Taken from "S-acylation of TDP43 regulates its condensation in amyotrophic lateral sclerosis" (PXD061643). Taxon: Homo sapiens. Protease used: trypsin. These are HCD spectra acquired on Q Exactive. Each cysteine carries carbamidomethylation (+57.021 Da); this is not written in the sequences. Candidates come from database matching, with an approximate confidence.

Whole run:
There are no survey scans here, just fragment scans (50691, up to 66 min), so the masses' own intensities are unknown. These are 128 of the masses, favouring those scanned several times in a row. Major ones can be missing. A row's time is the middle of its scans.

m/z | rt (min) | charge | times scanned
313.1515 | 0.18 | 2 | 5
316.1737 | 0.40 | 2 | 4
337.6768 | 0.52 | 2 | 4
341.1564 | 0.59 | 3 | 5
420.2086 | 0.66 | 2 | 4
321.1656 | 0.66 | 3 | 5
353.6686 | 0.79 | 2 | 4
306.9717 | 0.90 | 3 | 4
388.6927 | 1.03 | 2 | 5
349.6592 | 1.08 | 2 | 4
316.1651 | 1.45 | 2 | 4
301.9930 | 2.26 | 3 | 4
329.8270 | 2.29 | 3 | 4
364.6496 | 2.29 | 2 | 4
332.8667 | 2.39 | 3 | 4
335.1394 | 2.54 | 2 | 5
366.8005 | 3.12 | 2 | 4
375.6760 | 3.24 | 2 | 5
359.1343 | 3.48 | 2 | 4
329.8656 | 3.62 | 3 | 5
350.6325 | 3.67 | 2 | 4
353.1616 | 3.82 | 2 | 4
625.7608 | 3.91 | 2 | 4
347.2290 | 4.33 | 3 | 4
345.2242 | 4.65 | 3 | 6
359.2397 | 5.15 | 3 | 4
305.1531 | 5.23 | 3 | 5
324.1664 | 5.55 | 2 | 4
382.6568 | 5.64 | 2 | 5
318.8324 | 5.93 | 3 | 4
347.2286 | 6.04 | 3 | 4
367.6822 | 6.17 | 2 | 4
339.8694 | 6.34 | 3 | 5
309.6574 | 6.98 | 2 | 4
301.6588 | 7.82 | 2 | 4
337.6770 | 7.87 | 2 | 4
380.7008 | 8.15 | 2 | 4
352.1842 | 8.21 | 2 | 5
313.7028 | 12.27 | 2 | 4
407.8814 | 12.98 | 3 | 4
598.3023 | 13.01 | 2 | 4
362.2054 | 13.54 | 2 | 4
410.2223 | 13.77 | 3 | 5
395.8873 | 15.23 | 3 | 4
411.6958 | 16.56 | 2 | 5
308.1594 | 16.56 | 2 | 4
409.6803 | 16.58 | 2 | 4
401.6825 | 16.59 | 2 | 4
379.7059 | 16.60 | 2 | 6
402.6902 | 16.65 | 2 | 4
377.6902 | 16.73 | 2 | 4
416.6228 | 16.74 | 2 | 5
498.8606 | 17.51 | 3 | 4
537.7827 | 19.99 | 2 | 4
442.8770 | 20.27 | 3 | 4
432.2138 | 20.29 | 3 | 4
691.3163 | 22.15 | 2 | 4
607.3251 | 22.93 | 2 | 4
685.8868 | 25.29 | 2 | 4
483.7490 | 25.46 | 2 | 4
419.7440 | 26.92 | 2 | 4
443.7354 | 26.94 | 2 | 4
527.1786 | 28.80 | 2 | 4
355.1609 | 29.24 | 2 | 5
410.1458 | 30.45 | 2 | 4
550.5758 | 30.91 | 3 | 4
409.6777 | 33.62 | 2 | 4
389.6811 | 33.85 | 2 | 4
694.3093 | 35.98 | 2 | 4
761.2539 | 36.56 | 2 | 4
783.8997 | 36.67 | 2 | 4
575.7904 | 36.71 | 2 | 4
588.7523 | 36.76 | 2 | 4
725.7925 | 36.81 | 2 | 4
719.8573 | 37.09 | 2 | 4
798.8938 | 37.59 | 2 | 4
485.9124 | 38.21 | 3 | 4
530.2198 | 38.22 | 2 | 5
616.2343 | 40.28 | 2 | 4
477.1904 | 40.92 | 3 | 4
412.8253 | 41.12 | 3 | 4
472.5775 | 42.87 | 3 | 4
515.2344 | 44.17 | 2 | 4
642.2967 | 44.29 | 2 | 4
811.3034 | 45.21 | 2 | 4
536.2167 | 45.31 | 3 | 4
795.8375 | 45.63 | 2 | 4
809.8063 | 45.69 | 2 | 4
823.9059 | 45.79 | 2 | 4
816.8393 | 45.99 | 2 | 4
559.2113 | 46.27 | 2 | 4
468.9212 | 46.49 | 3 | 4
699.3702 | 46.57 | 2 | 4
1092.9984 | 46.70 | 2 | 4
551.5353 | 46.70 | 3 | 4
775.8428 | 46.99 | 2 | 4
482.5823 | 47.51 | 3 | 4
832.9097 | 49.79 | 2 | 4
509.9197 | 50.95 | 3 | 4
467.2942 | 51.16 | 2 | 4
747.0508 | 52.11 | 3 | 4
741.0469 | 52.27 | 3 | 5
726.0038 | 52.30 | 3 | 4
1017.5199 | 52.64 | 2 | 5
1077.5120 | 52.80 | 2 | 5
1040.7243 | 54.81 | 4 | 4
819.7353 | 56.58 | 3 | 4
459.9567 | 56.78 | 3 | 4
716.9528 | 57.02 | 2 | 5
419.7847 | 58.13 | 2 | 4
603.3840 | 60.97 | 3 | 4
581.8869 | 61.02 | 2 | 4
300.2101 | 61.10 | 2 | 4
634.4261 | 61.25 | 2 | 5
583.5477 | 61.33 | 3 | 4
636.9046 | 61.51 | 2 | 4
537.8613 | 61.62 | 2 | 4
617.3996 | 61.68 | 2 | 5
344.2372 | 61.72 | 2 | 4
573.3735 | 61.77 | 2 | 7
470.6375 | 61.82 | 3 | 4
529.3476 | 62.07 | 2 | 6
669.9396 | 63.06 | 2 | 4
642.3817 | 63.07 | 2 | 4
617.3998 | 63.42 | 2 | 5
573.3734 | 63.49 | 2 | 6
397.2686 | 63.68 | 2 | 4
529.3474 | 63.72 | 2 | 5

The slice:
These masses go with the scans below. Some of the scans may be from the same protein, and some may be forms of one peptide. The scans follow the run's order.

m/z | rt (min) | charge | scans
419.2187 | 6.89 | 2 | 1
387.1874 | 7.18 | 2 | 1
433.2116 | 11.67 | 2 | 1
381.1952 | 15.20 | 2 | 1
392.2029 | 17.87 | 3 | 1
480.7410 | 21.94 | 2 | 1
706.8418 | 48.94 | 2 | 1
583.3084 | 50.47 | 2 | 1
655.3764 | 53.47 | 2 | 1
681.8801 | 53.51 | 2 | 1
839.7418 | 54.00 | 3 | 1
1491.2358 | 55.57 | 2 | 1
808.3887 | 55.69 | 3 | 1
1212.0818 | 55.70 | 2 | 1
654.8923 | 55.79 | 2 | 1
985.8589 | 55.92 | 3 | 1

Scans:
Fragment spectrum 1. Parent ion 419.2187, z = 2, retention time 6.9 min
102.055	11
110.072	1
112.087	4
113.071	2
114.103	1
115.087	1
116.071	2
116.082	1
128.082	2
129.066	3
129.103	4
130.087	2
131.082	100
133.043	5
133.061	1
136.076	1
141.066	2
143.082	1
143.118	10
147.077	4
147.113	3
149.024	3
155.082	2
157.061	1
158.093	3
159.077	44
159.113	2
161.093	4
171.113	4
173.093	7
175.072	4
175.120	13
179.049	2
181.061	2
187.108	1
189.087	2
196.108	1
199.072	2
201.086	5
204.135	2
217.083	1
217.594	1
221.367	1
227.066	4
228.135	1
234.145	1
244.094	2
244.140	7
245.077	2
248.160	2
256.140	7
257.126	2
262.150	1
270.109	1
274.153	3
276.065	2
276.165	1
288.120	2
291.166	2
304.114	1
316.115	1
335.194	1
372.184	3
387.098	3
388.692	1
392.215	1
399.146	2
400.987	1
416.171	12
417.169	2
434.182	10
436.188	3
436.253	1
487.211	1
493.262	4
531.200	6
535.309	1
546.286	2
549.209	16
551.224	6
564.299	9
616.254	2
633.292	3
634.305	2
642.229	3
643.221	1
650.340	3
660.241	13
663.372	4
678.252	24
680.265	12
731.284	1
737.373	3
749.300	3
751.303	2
Candidate sequences:
1. SSVATTSGK | good
Source protein: Ubiquitin-associated protein 2-like (UBAP2L, Q14157)
Assignments:
* 147.113 = y1
* 204.135 = y2
* 291.166 = y3
* 392.215 = y4
* 493.262 = y5
* 564.299 = y6
* 663.372 = y7
* 175.072 = b2
* 634.305 = b7
* 129.103 = y1-H2O
* 130.087 = y1-NH3
* 187.108 = y2-NH3
* 546.286 = y6-H2O
* 157.061 = b2-H2O
* 147.077 = a2
Likely also present: TSDVTSTK [z=2] - b2 189.087, y2 248.160, b3 304.114, y3 335.194, y5 535.309, y6 650.340, y7 737.373

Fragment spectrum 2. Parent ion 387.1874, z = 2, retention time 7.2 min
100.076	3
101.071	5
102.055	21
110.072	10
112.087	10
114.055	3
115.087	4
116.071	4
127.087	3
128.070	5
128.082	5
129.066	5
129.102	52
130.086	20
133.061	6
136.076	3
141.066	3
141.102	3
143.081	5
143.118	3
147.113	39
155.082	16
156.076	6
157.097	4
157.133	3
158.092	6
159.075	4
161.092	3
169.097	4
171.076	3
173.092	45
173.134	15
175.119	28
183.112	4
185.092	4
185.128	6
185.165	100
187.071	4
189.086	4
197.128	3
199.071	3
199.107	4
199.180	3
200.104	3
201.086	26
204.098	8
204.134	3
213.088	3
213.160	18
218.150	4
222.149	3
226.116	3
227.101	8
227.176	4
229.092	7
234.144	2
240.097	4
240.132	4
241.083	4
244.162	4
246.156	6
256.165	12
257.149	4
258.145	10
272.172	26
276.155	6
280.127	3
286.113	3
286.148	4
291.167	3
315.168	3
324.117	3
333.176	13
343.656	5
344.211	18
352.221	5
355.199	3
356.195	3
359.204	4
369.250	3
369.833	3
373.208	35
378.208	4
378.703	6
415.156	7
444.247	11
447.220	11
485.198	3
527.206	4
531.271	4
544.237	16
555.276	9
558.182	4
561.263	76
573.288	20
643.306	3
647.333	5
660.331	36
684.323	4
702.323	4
Candidate sequences:
1. AEEAPEK | firm
Source protein: Serine/threonine-protein phosphatase 1 regulatory subunit 10 (PPP1R10, Q96QC0) (or a close relative)
Assignments:
* 147.113 = y1
* 276.155 = y2
* 373.208 = y3
* 444.247 = y4
* 573.288 = y5
* 201.086 = b2
* 129.102 = y1-H2O
* 130.086 = y1-NH3
* 258.145 = y2-H2O
* 355.199 = y3-H2O
* 555.276 = y5-H2O
* 684.323 = y6-H2O
* 173.092 = a2
* 102.055 = Imm-E

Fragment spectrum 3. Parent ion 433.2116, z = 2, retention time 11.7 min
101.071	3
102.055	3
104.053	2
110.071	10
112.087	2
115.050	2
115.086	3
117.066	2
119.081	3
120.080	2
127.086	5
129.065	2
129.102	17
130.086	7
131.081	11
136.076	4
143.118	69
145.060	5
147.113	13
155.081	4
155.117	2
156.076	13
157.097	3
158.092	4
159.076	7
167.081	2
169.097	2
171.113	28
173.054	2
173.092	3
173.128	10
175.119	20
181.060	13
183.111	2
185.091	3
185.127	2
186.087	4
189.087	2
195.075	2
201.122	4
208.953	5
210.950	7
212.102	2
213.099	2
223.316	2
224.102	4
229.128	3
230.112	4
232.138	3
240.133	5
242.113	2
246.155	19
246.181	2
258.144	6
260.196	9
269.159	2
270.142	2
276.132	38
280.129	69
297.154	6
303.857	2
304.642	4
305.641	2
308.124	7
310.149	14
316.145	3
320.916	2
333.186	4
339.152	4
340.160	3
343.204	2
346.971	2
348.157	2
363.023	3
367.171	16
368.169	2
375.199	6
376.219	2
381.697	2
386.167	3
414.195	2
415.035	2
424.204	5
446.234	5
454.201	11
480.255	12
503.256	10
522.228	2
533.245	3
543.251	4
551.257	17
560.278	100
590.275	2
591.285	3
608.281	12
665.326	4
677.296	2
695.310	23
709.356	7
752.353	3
Candidate sequences:
1. GLSGPSGPGH | firm
Source protein: Scaffold attachment factor B2 (SAFB2, Q14151)
Assignments:
* 156.076 = y1
* 213.099 = y2
* 310.149 = y3
* 367.171 = y4
* 454.201 = y5
* 551.257 = y6
* 276.132 = y6++
* 608.281 = y7
* 304.642 = y7++
* 695.310 = y8
* 348.157 = y8++
* 171.113 = b2
* 258.144 = b3
* 533.245 = y6-H2O
* 590.275 = y7-H2O
* 677.296 = y8-H2O
* 339.152 = y8-H2O++
* 240.133 = b3-H2O
* 297.154 = b4-H2O
* 143.118 = a2
* 424.204 = prec-H2O++
* 212.102 = internal GPG
* 224.102 = internal SGP-H2O
* 242.113 = internal SGP
* 110.071 = Imm-H

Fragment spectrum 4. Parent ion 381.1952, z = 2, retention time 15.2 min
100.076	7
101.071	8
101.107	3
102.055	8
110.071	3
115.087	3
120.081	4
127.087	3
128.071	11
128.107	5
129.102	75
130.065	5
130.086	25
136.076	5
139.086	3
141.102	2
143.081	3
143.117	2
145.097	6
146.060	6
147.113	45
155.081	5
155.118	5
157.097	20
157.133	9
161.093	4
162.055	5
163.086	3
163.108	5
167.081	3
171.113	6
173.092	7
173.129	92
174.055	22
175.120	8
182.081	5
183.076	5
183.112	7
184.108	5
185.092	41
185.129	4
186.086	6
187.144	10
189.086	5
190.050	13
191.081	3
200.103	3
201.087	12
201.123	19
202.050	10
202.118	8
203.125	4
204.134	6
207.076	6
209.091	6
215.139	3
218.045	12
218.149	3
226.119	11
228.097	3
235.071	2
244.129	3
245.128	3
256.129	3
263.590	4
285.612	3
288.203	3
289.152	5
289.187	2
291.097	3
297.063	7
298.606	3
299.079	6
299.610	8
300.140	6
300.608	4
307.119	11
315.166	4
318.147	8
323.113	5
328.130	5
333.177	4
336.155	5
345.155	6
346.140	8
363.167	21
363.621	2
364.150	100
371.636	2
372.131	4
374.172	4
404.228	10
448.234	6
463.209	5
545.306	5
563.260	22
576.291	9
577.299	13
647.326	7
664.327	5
Candidate sequences:
1. PSPFEGK | good
Source protein: Serine/threonine-protein phosphatase 1 regulatory subunit 10 (PPP1R10, Q96QC0)
Assignments:
* 147.113 = y1
* 204.134 = y2
* 333.177 = y3
* 577.299 = y5
* 289.152 = y5++
* 664.327 = y6
* 185.092 = b2
* 129.102 = y1-H2O
* 130.086 = y1-NH3
* 315.166 = y3-H2O
* 167.081 = b2-H2O
* 157.097 = a2
* 101.107 = Imm-K
* 102.055 = Imm-E
* 120.081 = Imm-F

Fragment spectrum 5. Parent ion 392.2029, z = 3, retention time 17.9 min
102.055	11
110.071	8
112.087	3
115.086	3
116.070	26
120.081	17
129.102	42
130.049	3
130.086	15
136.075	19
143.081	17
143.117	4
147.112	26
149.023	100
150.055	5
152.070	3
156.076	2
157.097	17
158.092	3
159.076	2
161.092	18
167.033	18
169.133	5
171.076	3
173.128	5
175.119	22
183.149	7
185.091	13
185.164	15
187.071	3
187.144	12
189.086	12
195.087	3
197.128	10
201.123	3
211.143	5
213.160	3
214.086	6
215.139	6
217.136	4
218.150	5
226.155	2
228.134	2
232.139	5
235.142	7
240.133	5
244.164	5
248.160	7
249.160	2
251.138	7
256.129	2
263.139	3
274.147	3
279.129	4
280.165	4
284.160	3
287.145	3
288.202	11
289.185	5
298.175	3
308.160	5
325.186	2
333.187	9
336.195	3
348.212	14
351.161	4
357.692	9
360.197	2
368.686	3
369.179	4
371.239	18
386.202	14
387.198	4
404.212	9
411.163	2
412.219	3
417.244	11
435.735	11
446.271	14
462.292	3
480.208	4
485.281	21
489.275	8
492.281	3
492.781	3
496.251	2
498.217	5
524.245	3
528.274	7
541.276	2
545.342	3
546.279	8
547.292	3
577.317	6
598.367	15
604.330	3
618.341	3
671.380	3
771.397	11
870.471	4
Candidate sequences:
1. KANYFFDAAK | good
Source protein: WD repeat-containing protein 35 (WDR35, Q9P2L0)
Assignments:
* 147.112 = y1
* 218.150 = y2
* 289.185 = y3
* 404.212 = y4
* 771.397 = b6
* 386.202 = b6++
* 129.102 = y1-H2O
* 130.086 = y1-NH3
* 201.123 = y2-NH3
* 120.081 = Imm-F
* 136.075 = Imm-Y

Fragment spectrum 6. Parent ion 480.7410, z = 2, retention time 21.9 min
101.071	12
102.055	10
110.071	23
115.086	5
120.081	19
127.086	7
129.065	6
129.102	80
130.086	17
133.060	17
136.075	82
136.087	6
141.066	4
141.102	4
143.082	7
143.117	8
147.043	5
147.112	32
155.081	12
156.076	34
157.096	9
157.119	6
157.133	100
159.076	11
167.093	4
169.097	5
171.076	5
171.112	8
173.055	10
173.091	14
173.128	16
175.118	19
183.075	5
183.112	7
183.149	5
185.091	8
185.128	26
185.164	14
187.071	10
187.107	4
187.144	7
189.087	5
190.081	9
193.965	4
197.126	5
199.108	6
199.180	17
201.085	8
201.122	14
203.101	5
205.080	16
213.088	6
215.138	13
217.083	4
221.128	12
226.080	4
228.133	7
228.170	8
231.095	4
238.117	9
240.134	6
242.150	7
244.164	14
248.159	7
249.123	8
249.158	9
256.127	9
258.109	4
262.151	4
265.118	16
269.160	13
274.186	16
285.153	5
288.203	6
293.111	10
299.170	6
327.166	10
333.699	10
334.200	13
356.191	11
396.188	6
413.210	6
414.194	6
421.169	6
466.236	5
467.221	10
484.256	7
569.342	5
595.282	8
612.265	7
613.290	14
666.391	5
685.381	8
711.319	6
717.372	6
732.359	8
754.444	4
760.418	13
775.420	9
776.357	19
Candidate sequences:
1. ALYEQSLH | firm
Source protein: COP9 signalosome complex subunit 2 (COPS2, P61201)
Assignments:
* 156.076 = y1
* 269.160 = y2
* 356.191 = y3
* 484.256 = y4
* 613.290 = y5
* 776.357 = y6
* 185.128 = b2
* 466.236 = y4-H2O
* 467.221 = y4-NH3
* 595.282 = y5-H2O
* 157.133 = a2
* 421.169 = internal YEQ
* 101.071 = Imm-Q
* 102.055 = Imm-E
* 110.071 = Imm-H
* 136.075 = Imm-Y

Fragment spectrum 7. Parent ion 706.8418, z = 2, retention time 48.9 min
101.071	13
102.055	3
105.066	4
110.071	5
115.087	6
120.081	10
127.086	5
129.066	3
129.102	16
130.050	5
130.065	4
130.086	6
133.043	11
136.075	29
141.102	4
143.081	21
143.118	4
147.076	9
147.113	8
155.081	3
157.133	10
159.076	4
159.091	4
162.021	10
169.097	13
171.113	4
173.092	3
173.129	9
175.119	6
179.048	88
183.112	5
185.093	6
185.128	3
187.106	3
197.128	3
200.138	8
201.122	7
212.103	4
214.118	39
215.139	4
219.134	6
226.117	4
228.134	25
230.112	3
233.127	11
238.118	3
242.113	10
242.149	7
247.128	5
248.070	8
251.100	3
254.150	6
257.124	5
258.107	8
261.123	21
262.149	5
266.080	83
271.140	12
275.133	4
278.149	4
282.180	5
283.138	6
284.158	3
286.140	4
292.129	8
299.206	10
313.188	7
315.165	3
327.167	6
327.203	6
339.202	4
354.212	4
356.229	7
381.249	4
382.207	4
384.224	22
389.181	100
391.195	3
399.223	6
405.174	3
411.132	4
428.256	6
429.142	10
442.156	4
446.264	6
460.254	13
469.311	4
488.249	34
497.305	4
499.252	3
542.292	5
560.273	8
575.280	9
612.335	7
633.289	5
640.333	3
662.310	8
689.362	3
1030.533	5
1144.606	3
Candidate sequences:
1. AAAIGIDLGTTYSC | firm
Source protein: Heat shock 70 kDa protein 1A (HSPA1A, P0DMV8)
Assignments:
* 179.048 = y1
* 266.080 = y2
* 429.142 = y3
* 143.081 = b2
* 214.118 = b3
* 327.203 = b4
* 384.224 = b5
* 497.305 = b6
* 612.335 = b7
* 248.070 = y2-H2O
* 411.132 = y3-H2O
* 115.087 = a2
* 299.206 = a4
* 356.229 = a5
* 469.311 = a6
* 242.149 = internal AIG
* 286.140 = internal GID
* 313.188 = internal AAIG
* 399.223 = internal IGID
* 133.043 = Imm-C(cam)
* 136.075 = Imm-Y

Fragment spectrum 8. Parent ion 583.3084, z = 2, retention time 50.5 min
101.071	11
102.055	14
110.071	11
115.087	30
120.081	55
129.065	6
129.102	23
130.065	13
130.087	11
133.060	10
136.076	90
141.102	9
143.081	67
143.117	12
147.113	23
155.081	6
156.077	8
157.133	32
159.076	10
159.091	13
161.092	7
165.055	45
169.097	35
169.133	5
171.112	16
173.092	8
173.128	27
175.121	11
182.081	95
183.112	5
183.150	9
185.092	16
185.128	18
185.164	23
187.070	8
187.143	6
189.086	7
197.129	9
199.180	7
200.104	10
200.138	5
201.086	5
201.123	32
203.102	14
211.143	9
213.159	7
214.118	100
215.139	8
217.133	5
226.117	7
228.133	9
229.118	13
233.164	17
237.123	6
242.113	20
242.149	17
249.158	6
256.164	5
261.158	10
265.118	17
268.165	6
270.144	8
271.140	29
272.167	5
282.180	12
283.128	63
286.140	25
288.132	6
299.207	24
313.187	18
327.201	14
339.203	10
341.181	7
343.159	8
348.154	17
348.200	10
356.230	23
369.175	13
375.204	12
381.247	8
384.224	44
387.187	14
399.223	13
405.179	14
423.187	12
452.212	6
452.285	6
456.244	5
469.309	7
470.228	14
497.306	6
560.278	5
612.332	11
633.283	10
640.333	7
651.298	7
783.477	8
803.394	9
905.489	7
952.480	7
Relative to scan 7, the neutral mass is about 247.07 Da lighter. Shared peaks include scan 7's b2, b3, b4, b5, b6 and b7. Moved by the same mass: that scan's y3 to 182.081 (y1 here).
Candidate sequences:
1. AAAIGIDLGTTY | firm
Source protein: Heat shock 70 kDa protein 1A (HSPA1A, P0DMV8)
Assignments:
* 182.081 = y1
* 283.128 = y2
* 143.081 = b2
* 214.118 = b3
* 327.201 = b4
* 384.224 = b5
* 497.306 = b6
* 612.332 = b7
* 265.118 = y2-H2O
* 423.187 = y4-H2O
* 651.298 = y6-H2O
* 115.087 = a2
* 299.207 = a4
* 356.230 = a5
* 469.309 = a6
* 242.149 = internal AIG
* 256.164 = internal AAI
* 286.140 = internal GID
* 313.187 = internal AAIG
* 387.187 = internal DLGT
* 399.223 = internal IGID
* 136.076 = Imm-Y

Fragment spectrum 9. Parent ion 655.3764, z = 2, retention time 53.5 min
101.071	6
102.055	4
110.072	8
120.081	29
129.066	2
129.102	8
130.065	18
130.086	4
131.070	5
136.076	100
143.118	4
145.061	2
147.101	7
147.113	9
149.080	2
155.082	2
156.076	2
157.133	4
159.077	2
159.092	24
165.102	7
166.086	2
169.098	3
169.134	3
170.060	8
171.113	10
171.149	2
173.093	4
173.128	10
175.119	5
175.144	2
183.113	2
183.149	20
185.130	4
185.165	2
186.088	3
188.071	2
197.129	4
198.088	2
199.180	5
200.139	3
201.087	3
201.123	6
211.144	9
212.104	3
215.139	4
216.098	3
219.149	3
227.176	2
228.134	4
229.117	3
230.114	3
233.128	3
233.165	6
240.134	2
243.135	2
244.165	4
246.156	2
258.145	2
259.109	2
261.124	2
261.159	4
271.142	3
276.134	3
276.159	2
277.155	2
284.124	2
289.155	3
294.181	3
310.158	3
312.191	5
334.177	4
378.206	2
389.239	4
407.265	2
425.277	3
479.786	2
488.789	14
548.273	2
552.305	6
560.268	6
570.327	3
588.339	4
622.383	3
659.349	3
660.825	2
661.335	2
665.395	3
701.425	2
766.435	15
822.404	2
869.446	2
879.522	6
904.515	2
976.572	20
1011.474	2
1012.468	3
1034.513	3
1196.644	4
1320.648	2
Candidate sequences:
1. IGYPITLYLEK | firm
Source protein: Heat shock protein HSP 90-beta (HSP90AB1, P08238) (or a close relative)
Assignments:
* 147.113 = y1
* 276.159 = y2
* 389.239 = y3
* 552.305 = y4
* 665.395 = y5
* 766.435 = y6
* 879.522 = y7
* 976.572 = y8
* 488.789 = y8++
* 570.327 = y9++
* 1196.644 = y10
* 171.113 = b2
* 334.177 = b3
* 129.102 = y1-H2O
* 130.086 = y1-NH3
* 258.145 = y2-H2O
* 479.786 = y8-H2O++
* 143.118 = a2
* 294.181 = internal PIT-H2O
* 312.191 = internal PIT
* 378.206 = internal TLY
* 425.277 = internal PITL
* 588.339 = internal PITLY
* 701.425 = internal PITLYL
* 102.055 = Imm-E
* 136.076 = Imm-Y

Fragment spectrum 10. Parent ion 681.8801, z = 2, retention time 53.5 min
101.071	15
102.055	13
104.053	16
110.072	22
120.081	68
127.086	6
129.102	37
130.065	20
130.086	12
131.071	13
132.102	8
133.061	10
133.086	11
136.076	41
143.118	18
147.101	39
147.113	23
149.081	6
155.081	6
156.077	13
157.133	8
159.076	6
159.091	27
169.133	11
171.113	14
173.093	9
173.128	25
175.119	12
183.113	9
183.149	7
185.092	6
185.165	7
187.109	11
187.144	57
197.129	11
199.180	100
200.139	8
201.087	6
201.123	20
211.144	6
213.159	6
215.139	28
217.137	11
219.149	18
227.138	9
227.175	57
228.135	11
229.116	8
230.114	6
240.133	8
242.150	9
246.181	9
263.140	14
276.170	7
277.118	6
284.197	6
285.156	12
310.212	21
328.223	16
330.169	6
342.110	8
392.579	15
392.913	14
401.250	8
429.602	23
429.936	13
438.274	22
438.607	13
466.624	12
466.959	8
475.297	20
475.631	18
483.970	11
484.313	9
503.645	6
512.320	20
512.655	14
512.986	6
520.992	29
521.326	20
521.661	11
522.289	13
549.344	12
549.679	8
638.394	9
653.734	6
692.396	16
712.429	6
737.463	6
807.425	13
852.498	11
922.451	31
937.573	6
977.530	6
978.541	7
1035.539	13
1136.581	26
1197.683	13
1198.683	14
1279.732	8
Candidate sequences:
1. ILTIDDGIFEVK | firm
Source protein: Heat shock 70 kDa protein 1A (HSPA1A, P0DMV8) (or a close relative)
Assignments:
* 147.113 = y1
* 246.181 = y2
* 522.289 = y4
* 692.396 = y6
* 807.425 = y7
* 922.451 = y8
* 1035.539 = y9
* 1136.581 = y10
* 227.175 = b2
* 328.223 = b3
* 129.102 = y1-H2O
* 130.086 = y1-NH3
* 310.212 = b3-H2O
* 199.180 = a2
* 102.055 = Imm-E
* 120.081 = Imm-F

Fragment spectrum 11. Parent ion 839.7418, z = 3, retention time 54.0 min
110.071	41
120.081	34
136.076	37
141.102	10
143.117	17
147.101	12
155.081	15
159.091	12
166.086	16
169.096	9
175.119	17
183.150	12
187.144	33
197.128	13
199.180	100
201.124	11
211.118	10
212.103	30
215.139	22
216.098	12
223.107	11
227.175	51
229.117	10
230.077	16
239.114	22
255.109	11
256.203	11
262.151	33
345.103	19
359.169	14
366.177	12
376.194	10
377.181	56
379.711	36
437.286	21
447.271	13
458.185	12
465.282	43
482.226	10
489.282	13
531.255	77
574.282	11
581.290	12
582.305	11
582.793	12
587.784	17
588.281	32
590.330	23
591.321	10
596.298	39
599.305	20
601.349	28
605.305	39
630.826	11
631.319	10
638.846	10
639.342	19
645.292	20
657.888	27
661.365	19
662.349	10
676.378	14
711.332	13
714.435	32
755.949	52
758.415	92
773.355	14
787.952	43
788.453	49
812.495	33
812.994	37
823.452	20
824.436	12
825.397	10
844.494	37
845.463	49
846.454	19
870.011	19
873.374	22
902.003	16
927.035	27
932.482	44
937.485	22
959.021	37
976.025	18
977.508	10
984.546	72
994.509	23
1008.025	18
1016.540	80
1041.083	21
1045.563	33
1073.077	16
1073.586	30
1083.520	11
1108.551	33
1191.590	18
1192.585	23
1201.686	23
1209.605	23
Candidate sequences:
1. ELEQVCNPIISGLYQGAGGPGPGGF | good
Source protein: Heat shock 70 kDa protein 1A (HSPA1A, P0DMV8)
Assignments:
* 166.086 = y1
* 223.107 = y2
* 377.181 = y4
* 531.255 = y6
* 588.281 = y7
* 645.292 = y8
* 773.355 = y10
* 599.305 = b5
* 873.374 = b7
* 1083.520 = b9
* 359.169 = y4-H2O
* 482.226 = b4-H2O
* 581.290 = b5-H2O
* 215.139 = a2
* 120.081 = Imm-F
* 136.076 = Imm-Y

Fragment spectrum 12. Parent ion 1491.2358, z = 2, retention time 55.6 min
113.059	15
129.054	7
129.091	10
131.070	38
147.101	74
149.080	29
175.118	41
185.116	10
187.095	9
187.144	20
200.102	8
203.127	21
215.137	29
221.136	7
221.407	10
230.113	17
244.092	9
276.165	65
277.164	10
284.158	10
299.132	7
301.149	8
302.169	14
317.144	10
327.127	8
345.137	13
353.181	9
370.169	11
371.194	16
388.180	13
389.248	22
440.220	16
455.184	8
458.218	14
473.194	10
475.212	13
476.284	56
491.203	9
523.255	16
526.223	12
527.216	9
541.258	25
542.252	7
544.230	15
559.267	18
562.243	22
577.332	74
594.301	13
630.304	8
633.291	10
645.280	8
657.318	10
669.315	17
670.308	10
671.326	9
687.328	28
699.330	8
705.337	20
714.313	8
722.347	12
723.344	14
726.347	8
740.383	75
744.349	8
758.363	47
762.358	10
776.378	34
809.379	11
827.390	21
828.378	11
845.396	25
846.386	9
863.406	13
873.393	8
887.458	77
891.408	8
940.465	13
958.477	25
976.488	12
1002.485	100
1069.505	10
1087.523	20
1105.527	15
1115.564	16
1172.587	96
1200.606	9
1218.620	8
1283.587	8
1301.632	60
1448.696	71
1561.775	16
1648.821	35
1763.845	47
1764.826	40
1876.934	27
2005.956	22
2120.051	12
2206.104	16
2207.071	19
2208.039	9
Candidate sequences:
1. TLSSSTQASLEIDSLFEGIDFYTSITR | firm
Source protein: Heat shock 70 kDa protein 1A (HSPA1A, P0DMV8)
Assignments:
* 175.118 = y1
* 276.165 = y2
* 389.248 = y3
* 476.284 = y4
* 577.332 = y5
* 740.383 = y6
* 887.458 = y7
* 1002.485 = y8
* 1115.564 = y9
* 1172.587 = y10
* 1301.632 = y11
* 1448.696 = y12
* 1561.775 = y13
* 1648.821 = y14
* 1763.845 = y15
* 1876.934 = y16
* 2005.956 = y17
* 2206.104 = y19
* 215.137 = b2
* 302.169 = b3
* 705.337 = b7
* 776.378 = b8
* 863.406 = b9
* 976.488 = b10
* 1105.527 = b11
* 1218.620 = b12
* 284.158 = b3-H2O
* 371.194 = b4-H2O
* 458.218 = b5-H2O
* 559.267 = b6-H2O
* 687.328 = b7-H2O
* 758.363 = b8-H2O
* 845.396 = b9-H2O
* 846.386 = b9-NH3
* 958.477 = b10-H2O
* 1087.523 = b11-H2O
* 1200.606 = b12-H2O
* 187.144 = a2
* 200.102 = internal QA
* 230.113 = internal TQ
* 299.132 = internal STQ-H2O
* 301.149 = internal TQA
* 317.144 = internal STQ
* 388.180 = internal STQA

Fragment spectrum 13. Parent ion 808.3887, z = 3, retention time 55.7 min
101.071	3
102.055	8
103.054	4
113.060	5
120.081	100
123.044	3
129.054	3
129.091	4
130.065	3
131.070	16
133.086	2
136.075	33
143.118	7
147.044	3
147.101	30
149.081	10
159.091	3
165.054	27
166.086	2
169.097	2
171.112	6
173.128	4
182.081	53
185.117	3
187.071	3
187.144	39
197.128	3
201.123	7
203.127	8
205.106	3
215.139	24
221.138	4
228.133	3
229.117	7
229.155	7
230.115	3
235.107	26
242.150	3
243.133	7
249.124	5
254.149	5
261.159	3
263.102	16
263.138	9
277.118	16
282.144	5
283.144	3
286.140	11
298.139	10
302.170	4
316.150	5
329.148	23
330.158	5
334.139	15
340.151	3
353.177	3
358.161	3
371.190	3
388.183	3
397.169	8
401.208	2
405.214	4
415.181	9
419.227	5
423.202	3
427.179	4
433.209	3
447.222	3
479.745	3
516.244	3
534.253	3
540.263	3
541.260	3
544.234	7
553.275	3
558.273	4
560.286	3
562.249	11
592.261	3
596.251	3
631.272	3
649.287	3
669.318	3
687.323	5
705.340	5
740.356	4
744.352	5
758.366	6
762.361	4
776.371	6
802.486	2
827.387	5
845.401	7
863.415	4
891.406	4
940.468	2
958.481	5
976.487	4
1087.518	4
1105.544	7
Against scan 12, the neutral mass is about 558.31 Da lighter. The peaks in common include scan 12's b2, b3, b7, b8, b9, b10 and b11. Moved by the same mass: scan 12's y7 to 329.148 (y2 here).
Candidate sequences:
1. TLSSSTQASLEIDSLFEGIDFY | good
Source protein: Heat shock 70 kDa protein 1A (HSPA1A, P0DMV8)
Assignments:
* 182.081 = y1
* 329.148 = y2
* 215.139 = b2
* 302.170 = b3
* 705.340 = b7
* 776.371 = b8
* 863.415 = b9
* 976.487 = b10
* 1105.544 = b11
* 197.128 = b2-H2O
* 371.190 = b4-H2O
* 687.323 = b7-H2O
* 758.366 = b8-H2O
* 845.401 = b9-H2O
* 958.481 = b10-H2O
* 1087.518 = b11-H2O
* 187.144 = a2
* 143.118 = internal GI-CO
* 171.112 = internal GI
* 173.128 = internal LS-CO
* 187.071 = internal EG
* 201.123 = internal LS
* 229.117 = internal ID
* 230.115 = internal TQ
* 235.107 = internal DF-CO
* 243.133 = internal LE
* 249.124 = internal FE-CO
* 261.159 = internal LF
* 263.102 = internal DF
* 277.118 = internal FE
* 286.140 = internal GID
* 298.139 = internal IDS-H2O
* 316.150 = internal IDS
* 334.139 = internal FEG
* 340.151 = internal EID-H2O
* 358.161 = internal EID
* 388.183 = internal STQA
* 415.181 = internal EGID
* 433.209 = internal GIDF
* 447.222 = internal LFEG
* 101.071 = Imm-Q
* 102.055 = Imm-E
* 120.081 = Imm-F
* 136.075 = Imm-Y

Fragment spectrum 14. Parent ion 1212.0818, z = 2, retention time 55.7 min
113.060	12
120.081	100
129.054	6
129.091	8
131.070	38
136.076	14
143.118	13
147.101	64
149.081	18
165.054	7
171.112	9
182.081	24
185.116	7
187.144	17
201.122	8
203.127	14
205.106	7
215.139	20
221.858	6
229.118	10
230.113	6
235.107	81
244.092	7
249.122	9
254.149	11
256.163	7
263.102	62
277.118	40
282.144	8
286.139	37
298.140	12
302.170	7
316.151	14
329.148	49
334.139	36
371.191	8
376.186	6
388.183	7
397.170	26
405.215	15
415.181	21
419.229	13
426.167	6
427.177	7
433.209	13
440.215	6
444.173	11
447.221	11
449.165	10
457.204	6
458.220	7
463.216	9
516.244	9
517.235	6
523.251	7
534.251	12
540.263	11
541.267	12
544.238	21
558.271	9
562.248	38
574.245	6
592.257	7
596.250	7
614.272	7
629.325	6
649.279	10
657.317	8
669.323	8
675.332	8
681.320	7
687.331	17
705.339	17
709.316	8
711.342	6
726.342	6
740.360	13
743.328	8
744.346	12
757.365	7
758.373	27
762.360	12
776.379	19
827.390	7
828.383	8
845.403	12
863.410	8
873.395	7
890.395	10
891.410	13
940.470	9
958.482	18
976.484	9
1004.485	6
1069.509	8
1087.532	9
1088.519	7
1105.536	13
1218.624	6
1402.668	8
Same neutral mass as scan 13, at another charge and at about the same time. The peaks in common include that scan's b3, b7, b8, b9, b10, b11, y1 and y2.
Candidate sequences:
1. TLSSSTQASLEIDSLFEGIDFY | firm
Source protein: Heat shock 70 kDa protein 1A (HSPA1A, P0DMV8)
Assignments:
* 182.081 = y1
* 329.148 = y2
* 444.173 = y3
* 614.272 = y5
* 743.328 = y6
* 890.395 = y7
* 215.139 = b2
* 302.170 = b3
* 705.339 = b7
* 776.379 = b8
* 863.410 = b9
* 976.484 = b10
* 1105.536 = b11
* 1218.624 = b12
* 426.167 = y3-H2O
* 371.191 = b4-H2O
* 458.220 = b5-H2O
* 687.331 = b7-H2O
* 758.373 = b8-H2O
* 845.403 = b9-H2O
* 958.482 = b10-H2O
* 1087.532 = b11-H2O
* 1088.519 = b11-NH3
* 1402.668 = b14-H2O
* 187.144 = a2
* 286.139 = internal GID
* 298.140 = internal IDS-H2O
* 316.151 = internal IDS
* 334.139 = internal FEG
* 376.186 = internal IDF
* 388.183 = internal STQA
* 415.181 = internal EGID
* 433.209 = internal GIDF
* 447.221 = internal LFEG
* 463.216 = internal DSLF
* 120.081 = Imm-F
* 136.076 = Imm-Y

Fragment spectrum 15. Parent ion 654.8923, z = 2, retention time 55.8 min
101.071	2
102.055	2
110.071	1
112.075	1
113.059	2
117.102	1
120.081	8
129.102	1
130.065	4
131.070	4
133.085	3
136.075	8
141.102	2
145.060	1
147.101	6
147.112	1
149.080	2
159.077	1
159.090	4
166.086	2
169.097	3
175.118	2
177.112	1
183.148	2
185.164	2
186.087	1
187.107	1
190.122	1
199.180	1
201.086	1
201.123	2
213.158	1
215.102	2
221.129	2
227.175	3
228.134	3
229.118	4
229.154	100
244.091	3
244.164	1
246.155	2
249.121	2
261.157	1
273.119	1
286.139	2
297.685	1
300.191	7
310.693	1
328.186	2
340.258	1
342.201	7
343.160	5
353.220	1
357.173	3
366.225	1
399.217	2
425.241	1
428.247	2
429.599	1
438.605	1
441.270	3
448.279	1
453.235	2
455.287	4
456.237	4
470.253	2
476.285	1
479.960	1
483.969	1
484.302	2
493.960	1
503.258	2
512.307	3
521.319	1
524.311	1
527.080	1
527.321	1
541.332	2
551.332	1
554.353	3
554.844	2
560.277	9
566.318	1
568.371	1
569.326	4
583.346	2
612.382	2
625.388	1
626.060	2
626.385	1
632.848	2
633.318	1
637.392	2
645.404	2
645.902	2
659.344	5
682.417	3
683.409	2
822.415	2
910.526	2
Candidate sequences:
1. VQDLLLLDVAPL | firm
Source protein: Heat shock 70 kDa protein 1A (HSPA1A, P0DMV8) (or a close relative)
Assignments:
* 229.154 = y2
* 300.191 = y3
* 228.134 = b2
* 343.160 = b3
* 456.237 = b4
* 569.326 = b5
* 682.417 = b6
* 910.526 = b8
* 428.247 = a4
* 541.332 = a5
* 286.139 = internal DVA
* 328.186 = internal LDV
* 340.258 = internal LLL
* 342.201 = internal DLL
* 357.173 = internal QDL
* 441.270 = internal LLDV
* 455.287 = internal DLLL
* 101.071 = Imm-Q

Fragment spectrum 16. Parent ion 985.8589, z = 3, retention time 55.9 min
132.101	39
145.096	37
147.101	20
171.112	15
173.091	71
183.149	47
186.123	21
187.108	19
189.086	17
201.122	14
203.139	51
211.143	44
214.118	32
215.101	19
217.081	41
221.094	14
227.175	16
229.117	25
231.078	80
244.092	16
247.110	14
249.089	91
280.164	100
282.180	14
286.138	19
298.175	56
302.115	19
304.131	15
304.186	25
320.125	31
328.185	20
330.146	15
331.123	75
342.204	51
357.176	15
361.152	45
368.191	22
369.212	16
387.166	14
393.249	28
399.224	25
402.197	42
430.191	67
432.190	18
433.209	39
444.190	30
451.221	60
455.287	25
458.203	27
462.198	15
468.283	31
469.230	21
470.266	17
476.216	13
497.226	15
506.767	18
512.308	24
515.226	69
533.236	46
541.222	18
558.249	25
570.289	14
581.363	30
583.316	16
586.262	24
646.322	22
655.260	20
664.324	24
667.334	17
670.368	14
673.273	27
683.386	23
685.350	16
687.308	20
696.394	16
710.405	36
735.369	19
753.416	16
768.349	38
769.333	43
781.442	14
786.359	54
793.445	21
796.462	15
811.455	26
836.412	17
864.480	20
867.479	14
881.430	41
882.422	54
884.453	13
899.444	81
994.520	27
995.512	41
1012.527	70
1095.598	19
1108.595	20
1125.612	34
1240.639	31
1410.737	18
Candidate sequences:
1. SENVQDLLLLDVAPLSLGLETAGGVM[Oxidation]TAL | firm
Source protein: Heat shock 70 kDa protein 1A (HSPA1A, P0DMV8)
Assignments:
* 132.101 = y1
* 203.139 = y2
* 304.186 = y3
* 451.221 = y4
* 735.369 = y8
* 836.412 = y9
* 217.081 = b2
* 331.123 = b3
* 430.191 = b4
* 558.249 = b5
* 673.273 = b6
* 786.359 = b7
* 899.444 = b8
* 1012.527 = b9
* 1125.612 = b10
* 1240.639 = b11
* 1410.737 = b13
* 433.209 = y4-H2O
* 646.322 = y7-H2O
* 541.222 = b5-NH3
* 655.260 = b6-H2O
* 768.349 = b7-H2O
* 769.333 = b7-NH3
* 881.430 = b8-H2O
* 882.422 = b8-NH3
* 994.520 = b9-H2O
* 189.086 = a2
* 402.197 = a4
* 214.118 = internal GGV
* 280.164 = internal PLS-H2O
* 282.180 = internal APL
* 286.138 = internal DVA
* 298.175 = internal PLS
* 302.115 = internal M[Oxidation]TA-H2O
* 304.131 = internal GVM[Oxidation]
* 320.125 = internal M[Oxidation]TA
* 328.185 = internal LDV
* 342.204 = internal DLL
* 357.176 = internal QDL
* 361.152 = internal GGVM[Oxidation]
* 369.212 = internal APLS
* 399.224 = internal LDVA
* 455.287 = internal DLLL
* 468.283 = internal PLSLG
* 581.363 = internal PLSLGL

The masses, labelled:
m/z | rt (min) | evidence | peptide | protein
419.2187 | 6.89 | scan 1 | SSVATTSGK | UBAP2L
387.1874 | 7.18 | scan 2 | AEEAPEK | PPP1R10 (or a close relative)
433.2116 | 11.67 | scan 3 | GLSGPSGPGH | SAFB2
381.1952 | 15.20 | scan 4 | PSPFEGK | PPP1R10
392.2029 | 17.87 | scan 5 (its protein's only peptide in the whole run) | KANYFFDAAK | WDR35 (rests on one peptide)
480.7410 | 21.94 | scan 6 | ALYEQSLH | COPS2
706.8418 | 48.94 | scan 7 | AAAIGIDLGTTYSC | HSPA1A
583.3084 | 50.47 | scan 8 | AAAIGIDLGTTY | HSPA1A
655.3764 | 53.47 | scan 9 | IGYPITLYLEK | HSP90AB1 (or a close relative)
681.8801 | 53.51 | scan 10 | ILTIDDGIFEVK | HSPA1A (or a close relative)
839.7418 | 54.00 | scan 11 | ELEQVCNPIISGLYQGAGGPGPGGF | HSPA1A
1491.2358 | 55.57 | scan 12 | TLSSSTQASLEIDSLFEGIDFYTSITR | HSPA1A
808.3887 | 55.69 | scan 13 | TLSSSTQASLEIDSLFEGIDFY | HSPA1A
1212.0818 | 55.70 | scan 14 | TLSSSTQASLEIDSLFEGIDFY | HSPA1A
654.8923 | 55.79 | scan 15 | VQDLLLLDVAPL | HSPA1A (or a close relative)
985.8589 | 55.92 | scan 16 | SENVQDLLLLDVAPLSLGLETAGGVM[Oxidation]TAL | HSPA1A

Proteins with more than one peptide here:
- Scans 2 and 4: 2 peptides of Serine/threonine-protein phosphatase 1 regulatory subunit 10 (PPP1R10, Q96QC0). These scans cover residues 184-190 and 319-325 of its 940 residues. 1 of the peptides could also come from a close relative.
- Scans 7, 8, 10, 11, 12, 13, 14, 15 and 16: 8 peptides of Heat shock 70 kDa protein 1A (HSPA1A, P0DMV8). These scans cover residues 4-17, 209-220, 273-299, 385-413 and 598-622 of its 641 residues. 2 of the peptides could also come from a close relative.